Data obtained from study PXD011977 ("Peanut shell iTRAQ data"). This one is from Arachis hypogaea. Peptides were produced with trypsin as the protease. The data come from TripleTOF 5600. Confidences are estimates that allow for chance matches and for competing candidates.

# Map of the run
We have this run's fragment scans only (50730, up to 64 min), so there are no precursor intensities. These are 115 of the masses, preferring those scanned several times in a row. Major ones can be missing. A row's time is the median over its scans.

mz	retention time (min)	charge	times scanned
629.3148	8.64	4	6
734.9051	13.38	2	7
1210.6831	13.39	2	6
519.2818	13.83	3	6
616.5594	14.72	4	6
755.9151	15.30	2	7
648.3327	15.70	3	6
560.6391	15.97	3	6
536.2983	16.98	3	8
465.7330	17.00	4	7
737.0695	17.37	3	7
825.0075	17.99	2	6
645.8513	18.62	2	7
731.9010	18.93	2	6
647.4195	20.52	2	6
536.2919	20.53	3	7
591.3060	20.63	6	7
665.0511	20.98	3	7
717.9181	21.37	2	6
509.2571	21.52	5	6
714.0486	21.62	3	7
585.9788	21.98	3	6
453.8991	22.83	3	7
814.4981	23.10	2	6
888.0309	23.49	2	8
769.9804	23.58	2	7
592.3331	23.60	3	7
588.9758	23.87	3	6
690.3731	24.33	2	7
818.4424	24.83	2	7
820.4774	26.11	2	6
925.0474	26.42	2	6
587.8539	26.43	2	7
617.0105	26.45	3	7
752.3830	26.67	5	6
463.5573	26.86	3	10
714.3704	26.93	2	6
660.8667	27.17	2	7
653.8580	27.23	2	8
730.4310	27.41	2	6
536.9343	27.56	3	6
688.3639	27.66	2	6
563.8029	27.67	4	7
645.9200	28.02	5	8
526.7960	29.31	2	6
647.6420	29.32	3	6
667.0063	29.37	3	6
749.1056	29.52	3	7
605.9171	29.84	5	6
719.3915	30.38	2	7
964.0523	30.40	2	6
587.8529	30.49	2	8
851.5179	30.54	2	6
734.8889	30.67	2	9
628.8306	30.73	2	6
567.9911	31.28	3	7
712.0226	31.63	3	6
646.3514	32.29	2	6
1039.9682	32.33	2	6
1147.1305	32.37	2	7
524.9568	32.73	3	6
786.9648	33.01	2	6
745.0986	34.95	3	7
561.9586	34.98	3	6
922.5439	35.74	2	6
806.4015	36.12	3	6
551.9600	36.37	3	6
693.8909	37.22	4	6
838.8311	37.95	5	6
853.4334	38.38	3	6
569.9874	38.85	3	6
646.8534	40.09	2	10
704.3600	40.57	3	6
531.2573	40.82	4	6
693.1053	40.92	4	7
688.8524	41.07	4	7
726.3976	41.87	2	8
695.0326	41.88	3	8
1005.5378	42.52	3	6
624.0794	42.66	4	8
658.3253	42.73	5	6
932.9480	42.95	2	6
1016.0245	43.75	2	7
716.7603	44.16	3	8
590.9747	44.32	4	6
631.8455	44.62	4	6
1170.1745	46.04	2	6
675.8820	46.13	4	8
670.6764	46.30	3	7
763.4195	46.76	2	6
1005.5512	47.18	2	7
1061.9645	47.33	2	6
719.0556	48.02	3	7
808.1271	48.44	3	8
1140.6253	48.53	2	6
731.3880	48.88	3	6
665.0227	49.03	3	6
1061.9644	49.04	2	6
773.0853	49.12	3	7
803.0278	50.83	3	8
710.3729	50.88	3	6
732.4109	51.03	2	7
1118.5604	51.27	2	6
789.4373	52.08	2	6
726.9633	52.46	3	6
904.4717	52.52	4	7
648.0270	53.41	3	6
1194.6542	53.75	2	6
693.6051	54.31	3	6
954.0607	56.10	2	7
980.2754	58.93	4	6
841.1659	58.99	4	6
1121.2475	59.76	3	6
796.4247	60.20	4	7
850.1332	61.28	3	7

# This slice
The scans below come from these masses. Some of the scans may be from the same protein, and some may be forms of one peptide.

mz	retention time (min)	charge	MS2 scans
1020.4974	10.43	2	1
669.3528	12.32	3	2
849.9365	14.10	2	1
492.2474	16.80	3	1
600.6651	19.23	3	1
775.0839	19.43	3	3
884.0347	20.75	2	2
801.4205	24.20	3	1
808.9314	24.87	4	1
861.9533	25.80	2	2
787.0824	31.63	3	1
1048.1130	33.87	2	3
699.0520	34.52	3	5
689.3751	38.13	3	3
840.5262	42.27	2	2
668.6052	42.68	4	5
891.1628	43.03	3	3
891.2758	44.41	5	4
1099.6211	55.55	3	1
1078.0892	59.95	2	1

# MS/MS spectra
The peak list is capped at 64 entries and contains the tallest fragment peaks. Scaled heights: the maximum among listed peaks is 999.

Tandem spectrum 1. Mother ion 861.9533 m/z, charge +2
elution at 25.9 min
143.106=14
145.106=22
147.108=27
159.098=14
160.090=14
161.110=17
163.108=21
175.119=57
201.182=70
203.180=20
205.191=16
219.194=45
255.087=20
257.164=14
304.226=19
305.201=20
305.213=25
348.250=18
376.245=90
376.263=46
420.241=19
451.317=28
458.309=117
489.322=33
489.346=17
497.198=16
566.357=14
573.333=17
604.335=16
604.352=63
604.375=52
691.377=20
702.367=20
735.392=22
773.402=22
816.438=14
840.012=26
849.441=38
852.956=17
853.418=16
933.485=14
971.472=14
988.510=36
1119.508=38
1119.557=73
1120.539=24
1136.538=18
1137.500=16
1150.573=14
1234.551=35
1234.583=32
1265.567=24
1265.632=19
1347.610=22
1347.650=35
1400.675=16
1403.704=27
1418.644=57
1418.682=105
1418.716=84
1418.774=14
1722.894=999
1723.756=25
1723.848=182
Assignments: 175.119 = y1+ +R, 458.309 = y4+ +AIV, 573.333 = y5+ +D, 702.367 = y6+ +E, 773.402 = y7+ +A, 988.510 = y9+ +NT, 1119.557 = y10+ +M, 1234.583 = y11+ +D, 1347.650 = y12+ +L, 376.245 = b1+ +(itraq8)-A, 604.352 = b3+ +LD, 735.392 = b4+ +M, 849.441 = b5+ +N, 1150.573 = b8+ +TAE, 257.164 = y2-NH3+, 971.472 = y9-NH3+, 348.250 = a1+, 852.956 = precursor-H2O++, 1722.894 = precursor+, 305.213 = whole tag
Putative peptide: (itraq8)-ALDMNTAEDAIVR
ID confidence: 99%
Next best: none found

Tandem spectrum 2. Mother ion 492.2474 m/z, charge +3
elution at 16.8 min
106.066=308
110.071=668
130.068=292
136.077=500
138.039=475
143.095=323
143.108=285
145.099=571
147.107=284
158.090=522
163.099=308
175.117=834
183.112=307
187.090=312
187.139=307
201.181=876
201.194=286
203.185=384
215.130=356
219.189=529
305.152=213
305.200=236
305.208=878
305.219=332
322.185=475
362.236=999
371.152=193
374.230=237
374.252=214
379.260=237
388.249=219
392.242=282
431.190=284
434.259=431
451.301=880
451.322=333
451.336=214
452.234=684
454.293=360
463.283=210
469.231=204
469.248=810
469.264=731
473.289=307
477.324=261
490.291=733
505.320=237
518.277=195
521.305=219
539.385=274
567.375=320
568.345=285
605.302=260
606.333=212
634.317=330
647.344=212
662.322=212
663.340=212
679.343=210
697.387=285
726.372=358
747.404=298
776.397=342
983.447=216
Assignments: 175.117 = y1+ +R, 322.185 = y2+ +F, 469.248 = y3+ +F, 983.447 = y8+, 362.236 = b1+ +(itraq8)-G, 490.291 = b2+ +Q, 776.397 = b5+ +DGN, 158.090 = y1-NH3+, 452.234 = y3-NH3+, 679.343 = y5-H2O+, 305.208 = whole tag
Putative peptide: (itraq8)-GQDGNEVFFR selected as M+2
ID confidence: 90%
Next best: (itraq8)-GQDGN(deam)EVFFR selected as M+1, 5%
The 1 Da shift has two readings: isotope or deamidation.

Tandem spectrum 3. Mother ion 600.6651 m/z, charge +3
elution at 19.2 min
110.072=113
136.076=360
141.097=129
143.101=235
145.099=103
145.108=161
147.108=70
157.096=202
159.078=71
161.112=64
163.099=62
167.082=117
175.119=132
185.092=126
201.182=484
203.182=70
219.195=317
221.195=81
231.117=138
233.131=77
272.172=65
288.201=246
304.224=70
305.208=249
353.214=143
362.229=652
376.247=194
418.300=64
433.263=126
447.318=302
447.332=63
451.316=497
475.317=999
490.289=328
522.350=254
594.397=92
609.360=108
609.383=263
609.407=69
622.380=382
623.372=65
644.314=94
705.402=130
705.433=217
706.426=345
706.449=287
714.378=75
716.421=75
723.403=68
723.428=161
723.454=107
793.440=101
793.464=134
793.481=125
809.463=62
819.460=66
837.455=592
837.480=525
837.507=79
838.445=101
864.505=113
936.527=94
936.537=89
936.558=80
Assignments: 451.316 = y1+ +K(itraq8), 522.350 = y2+ +A, 609.383 = y3+ +S, 864.505 = y6+ +SAP, 936.527 = b7+, 609.360 = y10-NH3++
Putative peptide: (itraq8)-SSSSVLASAPSAK(itraq8)
ID confidence: 60%
Next best: none found

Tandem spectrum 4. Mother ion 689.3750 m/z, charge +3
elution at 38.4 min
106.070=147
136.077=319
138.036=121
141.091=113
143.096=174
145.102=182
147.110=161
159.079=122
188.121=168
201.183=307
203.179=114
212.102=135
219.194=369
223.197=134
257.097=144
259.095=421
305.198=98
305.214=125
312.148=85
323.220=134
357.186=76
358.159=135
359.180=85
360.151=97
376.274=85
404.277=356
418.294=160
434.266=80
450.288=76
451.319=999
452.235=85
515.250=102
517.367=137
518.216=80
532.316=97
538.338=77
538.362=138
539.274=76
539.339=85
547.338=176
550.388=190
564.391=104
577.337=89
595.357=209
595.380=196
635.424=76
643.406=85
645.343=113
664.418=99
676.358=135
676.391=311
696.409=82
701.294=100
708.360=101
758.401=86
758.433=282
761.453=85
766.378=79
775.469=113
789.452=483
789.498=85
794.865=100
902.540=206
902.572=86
Assignments: 451.319 = y1+ +K(itraq8), 550.388 = y2+ +V, 664.418 = y3+ +N, 418.294 = b1+ +(itraq8)-I, 547.338 = b2+ +E, 676.391 = b3+ +E, 789.452 = b4+ +L, 902.540 = b5+ +L, 775.469 = y4-NH3+, 305.214 = whole tag
Putative peptide: (itraq8)-IEELLQEDQNVK(itraq8)
ID confidence: 99%
Next best: none found

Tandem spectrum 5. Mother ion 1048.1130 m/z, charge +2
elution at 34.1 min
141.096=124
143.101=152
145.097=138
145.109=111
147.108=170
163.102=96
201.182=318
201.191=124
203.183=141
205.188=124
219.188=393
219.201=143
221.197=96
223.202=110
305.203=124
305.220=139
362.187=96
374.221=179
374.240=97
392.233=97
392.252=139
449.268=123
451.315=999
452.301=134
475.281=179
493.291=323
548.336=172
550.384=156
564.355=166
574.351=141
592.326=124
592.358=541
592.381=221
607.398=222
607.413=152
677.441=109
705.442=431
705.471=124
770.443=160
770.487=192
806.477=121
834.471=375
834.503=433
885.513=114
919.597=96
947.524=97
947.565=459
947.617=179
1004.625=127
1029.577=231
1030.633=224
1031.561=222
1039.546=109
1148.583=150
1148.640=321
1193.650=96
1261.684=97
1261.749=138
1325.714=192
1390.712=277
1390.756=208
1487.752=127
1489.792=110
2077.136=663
Assignments: 451.315 = y1+ +K(itraq8), 550.384 = y2+ +V, 607.413 = y3+ +G, 1148.640 = y7+, 1390.756 = y9+ +EL, 392.252 = b1+ +(itraq8)-S, 493.291 = b2+ +T, 592.358 = b3+ +V, 705.442 = b4+ +L, 834.503 = b5+ +E, 947.565 = b6+ +L, 1325.714 = b9+ +TYN, 475.281 = b2-H2O+, 574.351 = b3-H2O+, 1193.650 = b8-H2O+, 564.355 = a3+
Putative peptide: (itraq8)-STVLELTYNYGVK(itraq8)
ID confidence: 99%
Next best: none found

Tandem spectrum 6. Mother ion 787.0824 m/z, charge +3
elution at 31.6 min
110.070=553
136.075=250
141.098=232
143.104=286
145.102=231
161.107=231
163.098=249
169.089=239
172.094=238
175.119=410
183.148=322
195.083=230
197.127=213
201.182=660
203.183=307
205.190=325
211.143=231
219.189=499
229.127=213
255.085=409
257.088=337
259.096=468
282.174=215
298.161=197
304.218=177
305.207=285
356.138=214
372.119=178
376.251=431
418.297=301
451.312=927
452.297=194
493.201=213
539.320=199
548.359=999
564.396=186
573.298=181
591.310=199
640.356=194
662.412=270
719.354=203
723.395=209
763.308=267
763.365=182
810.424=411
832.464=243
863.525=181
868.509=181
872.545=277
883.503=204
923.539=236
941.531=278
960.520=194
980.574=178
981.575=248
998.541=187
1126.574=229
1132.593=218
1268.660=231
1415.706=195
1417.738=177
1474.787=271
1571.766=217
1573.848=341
Assignments: 175.119 = y1+ +R, 591.310 = y5+, 719.354 = y6+ +Q, 832.464 = y7+ +L, 960.520 = y8+ +Q, 1132.593 = y10+ +AT, 376.251 = b1+ +(itraq8)-A, 539.320 = b2+ +Y, 640.356 = b3+ +T, 941.531 = b6+ +TSI, 573.298 = y5-H2O+, 723.395 = b4-H2O+, 810.424 = b5-H2O+, 136.075 = Y immonium
Putative peptide: (itraq8)-AYTTSIANTATQLQESSIR
ID confidence: 99%
Next best: none found

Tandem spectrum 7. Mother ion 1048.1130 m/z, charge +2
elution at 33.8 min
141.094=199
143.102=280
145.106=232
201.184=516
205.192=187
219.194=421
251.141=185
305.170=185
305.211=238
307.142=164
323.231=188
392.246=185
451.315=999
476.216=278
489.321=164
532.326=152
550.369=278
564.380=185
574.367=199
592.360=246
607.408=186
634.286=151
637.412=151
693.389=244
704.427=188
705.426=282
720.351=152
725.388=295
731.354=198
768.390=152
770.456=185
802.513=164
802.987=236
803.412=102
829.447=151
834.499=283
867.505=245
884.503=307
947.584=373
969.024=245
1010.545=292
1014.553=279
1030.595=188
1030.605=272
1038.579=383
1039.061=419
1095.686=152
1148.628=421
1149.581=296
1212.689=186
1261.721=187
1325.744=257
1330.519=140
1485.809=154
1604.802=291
The same precursor as scan 5 and at about the same time. Recurring here: that scan's b1+, b3+, b5+, b6+, y1+, y3+ and y7+.
Assignments: 451.315 = y1+ +K(itraq8), 607.408 = y3+ +GV, 770.456 = y4+ +Y, 884.503 = y5+ +N, 1148.628 = y7+ +TY, 1261.721 = y8+ +L, 392.246 = b1+ +(itraq8)-S, 592.360 = b3+ +TV, 834.499 = b5+ +LE, 947.584 = b6+ +L, 1325.744 = b9+ +TYN, 1485.809 = y10-H2O+, 1030.605 = b7-H2O+, 305.211 = whole tag
Putative peptide: (itraq8)-STVLELTYNYGVK(itraq8)
ID confidence: 99%
Next best: none found

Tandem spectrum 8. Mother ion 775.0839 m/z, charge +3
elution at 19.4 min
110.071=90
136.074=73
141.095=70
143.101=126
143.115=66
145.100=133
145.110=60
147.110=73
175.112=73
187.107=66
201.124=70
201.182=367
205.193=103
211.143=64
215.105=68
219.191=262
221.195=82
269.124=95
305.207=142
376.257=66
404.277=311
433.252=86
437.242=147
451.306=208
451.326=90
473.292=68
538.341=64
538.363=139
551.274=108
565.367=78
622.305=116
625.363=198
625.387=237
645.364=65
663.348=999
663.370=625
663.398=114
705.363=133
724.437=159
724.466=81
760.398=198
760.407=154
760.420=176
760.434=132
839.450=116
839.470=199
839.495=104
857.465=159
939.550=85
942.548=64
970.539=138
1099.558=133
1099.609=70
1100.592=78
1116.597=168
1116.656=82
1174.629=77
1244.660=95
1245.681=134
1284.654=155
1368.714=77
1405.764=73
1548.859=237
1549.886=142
Assignments: 451.326 = y1+ +K(itraq8), 538.341 = y2+ +S, 625.387 = y3+ +S, 724.437 = y4+ +V, 839.470 = y5+ +D, 404.277 = b1+ +(itraq8)-V, 663.370 = b4+ +SGD, 760.420 = b5+ +P, 857.465 = b6+ +P, 970.539 = b7+ +L, 1099.609 = b8+ +E, 1284.654 = b10+ +NA, 473.292 = b2-H2O+, 645.364 = b4-H2O+, 839.450 = b6-H2O+, 1368.714 = b11-NH3+, 942.548 = a7+
Putative peptide: (itraq8)-VSGDPPLENATVDVSSK(itraq8)
ID confidence: 99%
Next best: none found

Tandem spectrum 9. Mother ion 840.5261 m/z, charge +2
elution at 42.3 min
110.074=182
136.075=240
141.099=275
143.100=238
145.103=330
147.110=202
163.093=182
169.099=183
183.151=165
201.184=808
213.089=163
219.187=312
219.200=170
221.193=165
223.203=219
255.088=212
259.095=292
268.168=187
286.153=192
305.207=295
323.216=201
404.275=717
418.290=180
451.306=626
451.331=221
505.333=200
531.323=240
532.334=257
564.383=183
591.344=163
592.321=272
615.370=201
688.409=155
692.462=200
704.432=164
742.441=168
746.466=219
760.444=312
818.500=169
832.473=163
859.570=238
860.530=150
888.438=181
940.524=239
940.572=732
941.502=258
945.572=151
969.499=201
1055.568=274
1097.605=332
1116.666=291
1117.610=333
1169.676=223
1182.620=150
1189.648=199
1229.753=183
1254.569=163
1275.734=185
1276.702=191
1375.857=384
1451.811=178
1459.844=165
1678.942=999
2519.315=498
Assignments: 404.275 = b1+ +(itraq8)-V, 532.334 = b2+ +Q, 746.466 = b4+ +TL, 859.570 = b5+ +L, 1116.666 = b7+ +QE, 1229.753 = b8+ +I, 615.370 = b3-H2O+
Putative peptide: (itraq8)-VQTLLQEIK(itraq8)
ID confidence: 90%
Next best: none found

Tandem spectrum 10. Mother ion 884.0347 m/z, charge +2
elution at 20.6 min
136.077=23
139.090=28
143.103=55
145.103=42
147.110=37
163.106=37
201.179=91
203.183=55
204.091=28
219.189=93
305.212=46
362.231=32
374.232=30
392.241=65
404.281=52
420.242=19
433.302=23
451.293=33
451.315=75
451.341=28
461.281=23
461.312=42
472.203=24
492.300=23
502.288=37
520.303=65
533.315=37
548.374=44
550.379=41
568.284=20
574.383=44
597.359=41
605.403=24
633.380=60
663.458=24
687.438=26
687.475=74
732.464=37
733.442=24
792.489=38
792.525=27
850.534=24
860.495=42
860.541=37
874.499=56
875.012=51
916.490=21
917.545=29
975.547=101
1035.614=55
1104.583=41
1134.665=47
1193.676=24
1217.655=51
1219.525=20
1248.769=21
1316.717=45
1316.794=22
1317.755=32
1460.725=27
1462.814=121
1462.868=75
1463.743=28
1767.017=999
Assignments: 451.315 = y1+ +K(itraq8), 550.379 = y2+ +V, 663.458 = y3+ +L, 792.525 = y4+ +E, 1035.614 = y6+ +QD, 1134.665 = y7+ +V, 392.241 = b1+ +(itraq8)-S, 520.303 = b2+ +Q, 633.380 = b3+ +I, 732.464 = b4+ +V, 975.547 = b6+ +QD, 1104.583 = b7+ +E, 1217.655 = b8+ +L, 1316.717 = b9+ +V, 433.302 = y1-H2O+, 502.288 = b2-H2O+, 492.300 = a2+, 605.403 = a3+, 875.012 = precursor-H2O++, 472.203 = internal-VQDE, 305.212 = whole tag
Putative peptide: (itraq8)-SQIVQDELVK(itraq8)
ID confidence: 99%
Next best: none found

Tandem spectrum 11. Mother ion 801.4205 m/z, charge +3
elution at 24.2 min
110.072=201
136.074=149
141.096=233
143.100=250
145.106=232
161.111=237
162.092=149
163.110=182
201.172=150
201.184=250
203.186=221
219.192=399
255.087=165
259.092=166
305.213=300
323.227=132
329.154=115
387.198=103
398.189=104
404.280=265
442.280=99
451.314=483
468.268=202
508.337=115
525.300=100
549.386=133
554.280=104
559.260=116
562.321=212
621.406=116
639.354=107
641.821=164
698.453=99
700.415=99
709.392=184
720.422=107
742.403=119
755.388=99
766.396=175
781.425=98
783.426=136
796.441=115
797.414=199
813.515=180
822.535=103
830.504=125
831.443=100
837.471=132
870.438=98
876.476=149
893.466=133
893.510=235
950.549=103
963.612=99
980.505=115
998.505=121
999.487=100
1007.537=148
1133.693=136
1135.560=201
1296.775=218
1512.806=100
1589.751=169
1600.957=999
Assignments: 451.314 = y1+ +K(itraq8), 508.337 = y2+ +G, 796.441 = y5+ +SNS, 893.510 = y6+ +P, 1007.537 = y7+ +N, 562.321 = b3+ +(itraq8)-GEA, 709.392 = b4+ +F, 766.396 = b5+ +G, 998.505 = b7+ +MT, 1135.560 = b8+ +H, 641.821 = b9++ +F, 755.388 = b11++ +IN, 876.476 = y6-NH3+, 980.505 = b7-H2O+, 1589.751 = b12-NH3+, 110.072 = H immonium, 305.213 = whole tag
Putative peptide: (itraq8)-GEAFGMTHFINPSNSGK(itraq8)
ID confidence: 99%
Next best: none found

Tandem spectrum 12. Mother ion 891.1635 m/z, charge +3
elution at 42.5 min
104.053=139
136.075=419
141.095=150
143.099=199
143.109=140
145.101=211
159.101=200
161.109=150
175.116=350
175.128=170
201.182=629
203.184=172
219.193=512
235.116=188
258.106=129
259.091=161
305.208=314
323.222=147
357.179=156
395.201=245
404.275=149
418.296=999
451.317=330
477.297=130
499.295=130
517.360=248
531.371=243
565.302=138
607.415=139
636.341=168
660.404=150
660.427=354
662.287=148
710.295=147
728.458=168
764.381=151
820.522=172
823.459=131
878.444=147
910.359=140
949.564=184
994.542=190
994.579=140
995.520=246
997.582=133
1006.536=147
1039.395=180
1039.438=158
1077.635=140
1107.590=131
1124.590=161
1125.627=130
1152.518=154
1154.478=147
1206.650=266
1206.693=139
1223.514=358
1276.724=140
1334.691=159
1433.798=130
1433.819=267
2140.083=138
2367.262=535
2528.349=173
Assignments: 175.116 = y1+ +R, 607.415 = y2+ +K(itraq8), 820.522 = y4+ +NV, 949.564 = y5+ +E, 1077.635 = y6+ +Q, 1206.693 = y7+ +E, 1433.798 = y9+ +VQ, 1006.536 = y14++, 418.296 = b1+ +(itraq8)-L, 531.371 = b2+ +L, 660.427 = b3+ +E, 994.542 = b6+ +YGN, 1107.590 = b7-H2O+, 104.053 = M immonium, 136.075 = Y immonium
Putative peptide: (itraq8)-LLEYGNMLVQEQENVK(itraq8)R
ID confidence: 99%
Next best: none found

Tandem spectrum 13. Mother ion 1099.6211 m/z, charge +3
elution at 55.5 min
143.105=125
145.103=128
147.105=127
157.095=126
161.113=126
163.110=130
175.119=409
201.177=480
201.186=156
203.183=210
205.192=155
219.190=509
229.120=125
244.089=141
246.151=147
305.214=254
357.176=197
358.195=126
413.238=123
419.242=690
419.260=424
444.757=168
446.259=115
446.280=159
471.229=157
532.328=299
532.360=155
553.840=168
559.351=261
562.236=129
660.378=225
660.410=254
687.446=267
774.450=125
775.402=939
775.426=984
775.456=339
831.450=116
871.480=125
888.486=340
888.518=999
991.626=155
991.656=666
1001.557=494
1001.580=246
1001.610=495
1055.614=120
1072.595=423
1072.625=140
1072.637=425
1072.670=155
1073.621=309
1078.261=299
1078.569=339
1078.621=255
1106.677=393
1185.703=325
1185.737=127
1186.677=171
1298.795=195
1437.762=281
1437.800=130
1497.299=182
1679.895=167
Assignments: 175.119 = y1+ +R, 446.280 = y4+ +TVA, 559.351 = y5+ +L, 991.656 = y6+ +K(itraq8), 1106.677 = y7+ +D, 553.840 = y7++, 1437.800 = y10+ +SED, 1679.895 = y12+ +EL, 419.260 = b1+ +(itraq8)-N, 660.410 = b3+ +LQ, 775.426 = b4+ +D, 888.518 = b5+ +I, 1001.580 = b6+ +I, 1072.625 = b7+ +A, 1185.703 = b8+ +I, 1298.795 = b9+ +L, 831.450 = y12-H2O++, 871.480 = b5-NH3+, 1055.614 = b7-NH3+, 1078.261 = precursor-CH4SO+++, 357.176 = internal-LQD, 413.238 = internal-DIIA, 305.214 = whole tag
Putative peptide: (itraq8)-NLQDIIAILGM(ox)DELSEDDK(itraq8)LTVAR
ID confidence: 99%
Next best: none found

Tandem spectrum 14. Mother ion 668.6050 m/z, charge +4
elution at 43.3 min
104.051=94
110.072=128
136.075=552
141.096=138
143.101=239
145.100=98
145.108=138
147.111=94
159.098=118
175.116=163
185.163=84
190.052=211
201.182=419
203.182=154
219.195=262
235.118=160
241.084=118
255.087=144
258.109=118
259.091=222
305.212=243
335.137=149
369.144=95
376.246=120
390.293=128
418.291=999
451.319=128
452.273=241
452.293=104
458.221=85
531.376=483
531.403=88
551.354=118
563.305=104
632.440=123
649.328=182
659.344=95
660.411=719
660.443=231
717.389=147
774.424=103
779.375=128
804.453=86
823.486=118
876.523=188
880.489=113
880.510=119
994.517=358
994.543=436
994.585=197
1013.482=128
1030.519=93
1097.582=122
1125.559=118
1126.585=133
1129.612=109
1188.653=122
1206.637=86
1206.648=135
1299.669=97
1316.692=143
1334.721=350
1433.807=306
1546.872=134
Same neutral mass as scan 12, in a different charge state. The peaks in common include scan 12's b1+, b2+, b3+, b6+, y1+ and y9+.
Assignments: 175.116 = y1+ +R, 1206.648 = y7+, 1334.721 = y8+ +Q, 1433.807 = y9+ +V, 717.389 = y9++, 1546.872 = y10+ +L, 418.291 = b1+ +(itraq8)-L, 531.376 = b2+ +L, 660.411 = b3+ +E, 823.486 = b4+ +Y, 880.510 = b5+ +G, 994.543 = b6+ +N, 1188.653 = y7-H2O+, 1316.692 = y8-H2O+, 659.344 = y8-NH3++, 390.293 = a1+, 632.440 = a3+, 104.051 = M immonium, 136.075 = Y immonium, 305.212 = whole tag
Putative peptide: (itraq8)-LLEYGNMLVQEQENVK(itraq8)R
ID confidence: 99%
Next best: none found

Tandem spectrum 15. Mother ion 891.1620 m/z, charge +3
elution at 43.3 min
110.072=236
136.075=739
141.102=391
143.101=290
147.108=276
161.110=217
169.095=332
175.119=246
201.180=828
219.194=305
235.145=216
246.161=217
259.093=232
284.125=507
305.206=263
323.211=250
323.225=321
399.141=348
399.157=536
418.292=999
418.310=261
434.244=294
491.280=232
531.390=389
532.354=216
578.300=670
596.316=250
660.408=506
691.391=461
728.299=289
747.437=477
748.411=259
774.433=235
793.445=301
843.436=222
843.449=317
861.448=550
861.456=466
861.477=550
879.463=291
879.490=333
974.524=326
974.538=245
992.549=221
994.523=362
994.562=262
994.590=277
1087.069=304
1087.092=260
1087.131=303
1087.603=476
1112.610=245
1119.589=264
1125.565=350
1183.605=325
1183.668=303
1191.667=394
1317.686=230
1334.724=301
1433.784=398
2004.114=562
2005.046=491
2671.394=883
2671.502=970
The same precursor as scan 12. Recurring here: that scan's b1+, b6+, y1+ and y9+.
Assignments: 175.119 = y1+ +R, 1334.724 = y8+, 1433.784 = y9+ +V, 418.292 = b1+ +(itraq8)-L, 531.390 = b2+ +L, 994.562 = b6+, 1317.686 = y8-NH3+, 136.075 = Y immonium
Putative peptide: (itraq8)-LLEYGNMLVQEQENVK(itraq8)R
ID confidence: 90%
Next best: none found

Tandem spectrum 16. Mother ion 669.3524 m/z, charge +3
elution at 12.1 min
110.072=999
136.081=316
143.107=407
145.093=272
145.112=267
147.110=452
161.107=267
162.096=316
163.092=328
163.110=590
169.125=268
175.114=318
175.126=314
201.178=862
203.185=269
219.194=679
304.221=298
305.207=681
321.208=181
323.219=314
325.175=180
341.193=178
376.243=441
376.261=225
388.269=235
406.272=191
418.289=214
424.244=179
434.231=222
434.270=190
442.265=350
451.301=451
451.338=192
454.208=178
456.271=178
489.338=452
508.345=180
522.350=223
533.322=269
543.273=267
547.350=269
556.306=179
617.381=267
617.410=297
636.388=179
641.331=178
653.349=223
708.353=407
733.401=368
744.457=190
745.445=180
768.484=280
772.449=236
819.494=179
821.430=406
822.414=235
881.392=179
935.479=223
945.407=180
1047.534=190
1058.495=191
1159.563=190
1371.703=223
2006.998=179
Assignments: 708.353 = y6+, 821.430 = y7+ +L, 935.479 = y8+ +N, 1159.563 = y10+ +SH, 376.243 = b1+ +(itraq8)-A, 489.338 = b2+ +L, 617.381 = b3+ +Q, 745.445 = b5+ +AG, 733.401 = b12-NH3++, 110.072 = H immonium
Putative peptide: (itraq8)-ALQAGTSHNLGQNFSR selected as M+1
ID confidence: 98%
Next best: none found

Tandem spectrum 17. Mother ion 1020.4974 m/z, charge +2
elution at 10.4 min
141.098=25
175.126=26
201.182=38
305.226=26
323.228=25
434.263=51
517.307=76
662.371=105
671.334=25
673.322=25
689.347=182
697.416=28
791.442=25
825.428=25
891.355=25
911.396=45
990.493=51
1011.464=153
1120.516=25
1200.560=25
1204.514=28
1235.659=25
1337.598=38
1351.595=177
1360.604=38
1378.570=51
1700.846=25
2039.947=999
Assignments: 517.307 = y3+ +RWR, 689.347 = y5+ +GD, 1120.516 = y9+, 434.263 = b1+ +(itraq8)-E, 662.371 = b3+ +ID, 1351.595 = b9+, 671.334 = y5-H2O+, 1360.604 = y11-H2O+, 1011.464 = precursor-H2O++
Putative peptide: (itraq8)-EIDEESQTDGDRWR
ID confidence: 90%
Next best: none found

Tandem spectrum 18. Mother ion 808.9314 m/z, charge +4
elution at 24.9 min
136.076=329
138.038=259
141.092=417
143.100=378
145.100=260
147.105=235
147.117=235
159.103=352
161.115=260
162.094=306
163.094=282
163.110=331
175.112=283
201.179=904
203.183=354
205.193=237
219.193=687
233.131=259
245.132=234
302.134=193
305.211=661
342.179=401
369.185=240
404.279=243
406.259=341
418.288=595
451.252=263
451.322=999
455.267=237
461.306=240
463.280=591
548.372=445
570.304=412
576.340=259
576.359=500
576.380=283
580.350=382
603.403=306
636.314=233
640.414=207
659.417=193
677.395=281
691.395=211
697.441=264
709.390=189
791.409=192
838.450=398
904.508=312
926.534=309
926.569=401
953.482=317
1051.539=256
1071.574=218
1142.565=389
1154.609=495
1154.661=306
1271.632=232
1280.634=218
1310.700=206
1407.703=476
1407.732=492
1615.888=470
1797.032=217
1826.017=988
Assignments: 451.322 = y1+ +K(itraq8), 580.350 = y2+ +E, 709.390 = y3+ +E, 838.450 = y4+ +E, 953.482 = y5+ +D, 1310.700 = y8+ +PFI, 1407.732 = y9+ +P, 406.259 = b1+ +(itraq8)-T, 463.280 = b2+ +G, 576.359 = b3+ +I, 1051.539 = b8+, 1280.634 = b11+ +GDG, 1826.017 = b13+ +LK(itraq8), 691.395 = y3-H2O+, 904.508 = b7-H2O+, 548.372 = a3+, 342.179 = internal-PPF, 455.267 = internal-PPFI, 305.211 = whole tag
Putative peptide: (itraq8)-TGITTGSEGDGLK(itraq8)PPFIDEEEK(itraq8)
ID confidence: 99%
Next best: none found

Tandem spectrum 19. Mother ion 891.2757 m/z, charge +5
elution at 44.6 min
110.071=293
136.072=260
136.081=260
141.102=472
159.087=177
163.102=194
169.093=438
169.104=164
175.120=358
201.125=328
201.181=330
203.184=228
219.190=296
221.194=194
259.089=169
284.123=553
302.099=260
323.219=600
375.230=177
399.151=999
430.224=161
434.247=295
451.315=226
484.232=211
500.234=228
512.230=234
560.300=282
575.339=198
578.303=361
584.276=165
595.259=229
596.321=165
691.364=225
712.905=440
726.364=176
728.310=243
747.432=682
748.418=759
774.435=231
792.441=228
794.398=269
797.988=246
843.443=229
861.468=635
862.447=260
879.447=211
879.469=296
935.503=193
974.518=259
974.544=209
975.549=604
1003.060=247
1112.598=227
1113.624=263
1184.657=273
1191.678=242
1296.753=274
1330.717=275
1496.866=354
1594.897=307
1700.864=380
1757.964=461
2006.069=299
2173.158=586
Assignments: 175.120 = y1+ +R, 375.230 = y3+ +LS, 575.339 = y5+ +TV, 747.432 = y7+ +AT, 862.447 = y8+ +D, 975.549 = y9+ +L, 1112.598 = y10+ +H, 1330.717 = y12+ +FA, 1700.864 = y16+, 797.988 = b10++, 1184.657 = b17++, 110.071 = H immonium
Putative peptide: (itraq8)-K(itraq8)GSITSVQ(deam)AIYVPADDLTDPAPATTFAHLDATTVLSR
ID confidence: 60%
Next best: (itraq8)-K(itraq8)GSITSVQAIYVPADDLTDPAPATTFAHLDATTVLSR selected as M+1, 20%
The 1 Da shift has two readings: isotope or deamidation.

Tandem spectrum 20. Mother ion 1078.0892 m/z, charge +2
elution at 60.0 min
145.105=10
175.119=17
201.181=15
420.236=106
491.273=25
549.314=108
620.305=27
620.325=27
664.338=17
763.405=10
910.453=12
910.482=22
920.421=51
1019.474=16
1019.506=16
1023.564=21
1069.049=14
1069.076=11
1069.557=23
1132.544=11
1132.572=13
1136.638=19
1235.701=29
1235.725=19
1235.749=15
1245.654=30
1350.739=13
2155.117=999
Assignments: 175.119 = y1+ +R, 549.314 = y4+ +NIF, 664.338 = y5+ +D, 763.405 = y6+ +V, 910.482 = y7+ +F, 1023.564 = y8+ +L, 1136.638 = y9+ +L, 1235.725 = y10+ +V, 1350.739 = y11+ +D, 420.236 = b1+ +(itraq8)-D, 491.273 = b2+ +A, 620.325 = b3+ +E, 920.421 = b6+ +GQD, 1019.506 = b7+ +V, 1132.572 = b8+ +L, 1245.654 = b9+ +L, 1069.076 = precursor-H2O++, 1069.557 = precursor-NH3++, 2155.117 = precursor+
Putative peptide: (itraq8)-DAEGQDVLLFVDNIFR
ID confidence: 99%
Next best: none found

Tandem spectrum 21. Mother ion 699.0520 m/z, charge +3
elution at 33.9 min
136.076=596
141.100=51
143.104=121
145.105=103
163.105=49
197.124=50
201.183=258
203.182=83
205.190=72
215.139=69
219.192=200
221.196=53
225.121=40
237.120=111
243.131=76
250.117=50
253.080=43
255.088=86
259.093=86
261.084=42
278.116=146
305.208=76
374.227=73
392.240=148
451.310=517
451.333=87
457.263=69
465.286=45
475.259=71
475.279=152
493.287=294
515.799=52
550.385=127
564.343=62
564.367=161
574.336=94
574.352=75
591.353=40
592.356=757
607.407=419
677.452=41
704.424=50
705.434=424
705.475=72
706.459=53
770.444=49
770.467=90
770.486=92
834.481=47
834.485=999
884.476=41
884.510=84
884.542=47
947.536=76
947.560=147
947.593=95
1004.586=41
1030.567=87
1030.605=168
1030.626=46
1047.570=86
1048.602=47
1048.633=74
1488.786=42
The same neutral mass as scan 5, in a different charge state and at about the same time. Shared peaks include scan 5's b2+, b3+, b4+, b5+, b6+, y1+, y2+ and y3+.
Assignments: 451.310 = y1+ +K(itraq8), 550.385 = y2+ +V, 607.407 = y3+ +G, 770.467 = y4+ +Y, 884.510 = y5+ +N, 1047.570 = y6+ +Y, 392.240 = b1+ +(itraq8)-S, 493.287 = b2+ +T, 592.356 = b3+ +V, 705.434 = b4+ +L, 834.485 = b5+ +E, 947.560 = b6+ +L, 1048.633 = b7+ +T, 1488.786 = b10+ +YNY, 1030.567 = y6-NH3+, 475.279 = b2-H2O+, 574.352 = b3-H2O+, 1030.605 = b7-H2O+, 465.286 = a2+, 564.367 = a3+, 215.139 = internal-LT, 225.121 = internal-LE-H2O, 243.131 = internal-LE, 457.263 = internal-LELT, 136.076 = Y immonium, 305.208 = whole tag
Putative peptide: (itraq8)-STVLELTYNYGVK(itraq8)
ID confidence: 99%
Next best: none found

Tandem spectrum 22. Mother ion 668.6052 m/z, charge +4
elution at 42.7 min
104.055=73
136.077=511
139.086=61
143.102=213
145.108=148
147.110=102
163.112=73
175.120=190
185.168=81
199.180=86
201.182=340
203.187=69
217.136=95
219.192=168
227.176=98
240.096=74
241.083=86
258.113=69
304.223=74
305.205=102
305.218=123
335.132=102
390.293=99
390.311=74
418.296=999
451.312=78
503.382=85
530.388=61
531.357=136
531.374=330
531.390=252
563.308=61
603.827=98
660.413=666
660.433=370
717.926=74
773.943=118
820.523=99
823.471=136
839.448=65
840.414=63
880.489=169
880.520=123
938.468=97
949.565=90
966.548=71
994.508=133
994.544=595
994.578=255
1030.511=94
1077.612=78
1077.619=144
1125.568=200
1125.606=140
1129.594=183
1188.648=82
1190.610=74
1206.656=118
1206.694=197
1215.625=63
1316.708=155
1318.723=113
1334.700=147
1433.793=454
Same precursor as scan 14. Shared peaks include that scan's b2+, b4+, b5+, b6+, y1+, y7+, y8+ and y9+.
Assignments: 175.120 = y1+ +R, 820.523 = y4+ +NVK(itraq8), 949.565 = y5+ +E, 1077.619 = y6+ +Q, 1206.656 = y7+ +E, 603.827 = y7++, 1334.700 = y8+ +Q, 1433.793 = y9+ +V, 773.943 = y10++ +L, 839.448 = y11++ +M, 418.296 = b1+ +(itraq8)-L, 531.374 = b2+ +L, 660.433 = b3+ +E, 823.471 = b4+ +Y, 880.520 = b5+ +G, 994.544 = b6+ +N, 1125.606 = b7+ +M, 1188.648 = y7-H2O+, 1316.708 = y8-H2O+, 390.293 = a1+, 503.382 = a2+, 966.548 = a6+, 335.132 = internal-YGN, 104.055 = M immonium, 136.077 = Y immonium
Putative peptide: (itraq8)-LLEYGNMLVQEQENVK(itraq8)R
ID confidence: 99%
Next best: none found

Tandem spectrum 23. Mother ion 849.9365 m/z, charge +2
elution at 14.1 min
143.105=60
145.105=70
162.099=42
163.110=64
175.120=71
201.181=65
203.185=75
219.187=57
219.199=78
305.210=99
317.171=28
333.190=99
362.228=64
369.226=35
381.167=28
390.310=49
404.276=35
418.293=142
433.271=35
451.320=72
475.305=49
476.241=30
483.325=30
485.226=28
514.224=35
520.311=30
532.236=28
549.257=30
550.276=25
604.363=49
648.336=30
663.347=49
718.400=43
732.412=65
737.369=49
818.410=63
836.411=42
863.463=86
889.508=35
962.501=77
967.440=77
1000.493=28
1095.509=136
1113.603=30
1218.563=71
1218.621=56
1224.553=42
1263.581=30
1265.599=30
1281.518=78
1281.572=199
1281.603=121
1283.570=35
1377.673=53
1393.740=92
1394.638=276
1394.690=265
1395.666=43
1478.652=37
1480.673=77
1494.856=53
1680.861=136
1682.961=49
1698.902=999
Assignments: 175.120 = y1+ +R, 333.190 = y3+ +GT, 549.257 = y5+ +SE, 836.411 = y8+ +VST, 967.440 = y9+ +M, 1095.509 = y10+ +Q, 1224.553 = y11+ +E, 1281.572 = y12+ +G, 418.293 = b1+ +(itraq8)-L, 604.363 = b3+ +GE, 732.412 = b4+ +Q, 863.463 = b5+ +M, 532.236 = y5-NH3+, 818.410 = y8-H2O+, 1263.581 = y12-H2O+, 305.210 = whole tag
Putative peptide: (itraq8)-LGEQMVSTSEGTR
ID confidence: 99%
Next best: none found

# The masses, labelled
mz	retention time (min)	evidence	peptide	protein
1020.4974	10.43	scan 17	(itraq8)-EIDEESQTDGDRWR	Ribulose bisphosphate carboxylase/oxygenase activase, chloroplastic (A0A445DQJ5)
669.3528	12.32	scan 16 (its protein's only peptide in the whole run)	(itraq8)-ALQAGTSHNLGQNFSR selected as M+1	proline--tRNA ligase (A0A445C6W4) (rests on one peptide)
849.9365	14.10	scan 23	(itraq8)-LGEQMVSTSEGTR	dynamin GTPase (A0A445AYL0)
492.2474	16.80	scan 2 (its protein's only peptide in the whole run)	(itraq8)-GQDGNEVFFR selected as M+2	Ubiquitin-like domain-containing protein (A0A445C4N3) (rests on one peptide)
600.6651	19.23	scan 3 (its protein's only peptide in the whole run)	(itraq8)-SSSSVLASAPSAK(itraq8) (uncertain)	U1-type domain-containing protein (A0A445ALD5), if the peptide is right (rests on one peptide)
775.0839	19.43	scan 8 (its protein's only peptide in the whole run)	(itraq8)-VSGDPPLENATVDVSSK(itraq8)	UDP-glucuronate decarboxylase (A0A444Y7T3) (rests on one peptide)
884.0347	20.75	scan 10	(itraq8)-SQIVQDELVK(itraq8)	dynamin GTPase (A0A445AYL0)
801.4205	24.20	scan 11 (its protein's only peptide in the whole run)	(itraq8)-GEAFGMTHFINPSNSGK(itraq8)	Enoyl reductase (ER) domain-containing protein (A0A445A786) (rests on one peptide)
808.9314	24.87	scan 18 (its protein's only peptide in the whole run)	(itraq8)-TGITTGSEGDGLK(itraq8)PPFIDEEEK(itraq8)	RRM domain-containing protein (A0A445EHN5) (rests on one peptide)
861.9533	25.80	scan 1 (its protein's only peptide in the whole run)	(itraq8)-ALDMNTAEDAIVR	THI1 (rests on one peptide)
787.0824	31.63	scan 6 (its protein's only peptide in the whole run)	(itraq8)-AYTTSIANTATQLQESSIR	Cytochrome b561 and DOMON domain-containing protein (A0A445EL40) (rests on one peptide)
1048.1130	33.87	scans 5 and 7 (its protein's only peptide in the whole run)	(itraq8)-STVLELTYNYGVK(itraq8)	lactoylglutathione lyase (A0A445DY22) (rests on one peptide)
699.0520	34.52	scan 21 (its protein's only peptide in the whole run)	(itraq8)-STVLELTYNYGVK(itraq8)	lactoylglutathione lyase (A0A445DY22) (rests on one peptide)
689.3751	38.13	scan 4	(itraq8)-IEELLQEDQNVK(itraq8)	dynamin GTPase (A0A445AYL0)
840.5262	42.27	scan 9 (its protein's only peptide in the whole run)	(itraq8)-VQTLLQEIK(itraq8)	Uncharacterized protein (A0A444YGL9) (rests on one peptide)
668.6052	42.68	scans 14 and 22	(itraq8)-LLEYGNMLVQEQENVK(itraq8)R	Ribulose bisphosphate carboxylase/oxygenase activase, chloroplastic (A0A445DQJ5)
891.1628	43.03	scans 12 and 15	(itraq8)-LLEYGNMLVQEQENVK(itraq8)R	Ribulose bisphosphate carboxylase/oxygenase activase, chloroplastic (A0A445DQJ5)
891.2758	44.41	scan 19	(itraq8)-K(itraq8)GSITSVQ(deam)AIYVPADDLTDPAPATTFAHLDATTVLSR (uncertain)	ATP synthase subunit beta (A0A444XW75), if the peptide is right
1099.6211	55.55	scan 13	(itraq8)-NLQDIIAILGM(ox)DELSEDDK(itraq8)LTVAR	ATP synthase subunit beta (A0A444XW75)
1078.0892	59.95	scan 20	(itraq8)-DAEGQDVLLFVDNIFR	ATP synthase subunit beta (A0A444XW75)

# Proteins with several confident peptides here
- Scans 4, 10 and 23: 3 peptides of dynamin GTPase (Ahy_B01g056286, A0A445AYL0). These scans cover residues 315-337 and 786-797 of its 914 residues.
- Scans 12, 14, 15, 17 and 22: 2 peptides of Ribulose bisphosphate carboxylase/oxygenase activase, chloroplastic (Ahy_A03g011375, A0A445DQJ5). These scans cover residues 135-148 and 456-472 of its 503 residues.
- Scans 13 and 20: 2 peptides of ATP synthase subunit beta (Ahy_B09g099922, A0A444XW75). These scans cover residues 336-351 and 474-497 of its 570 residues. Scan 19 may belong here too.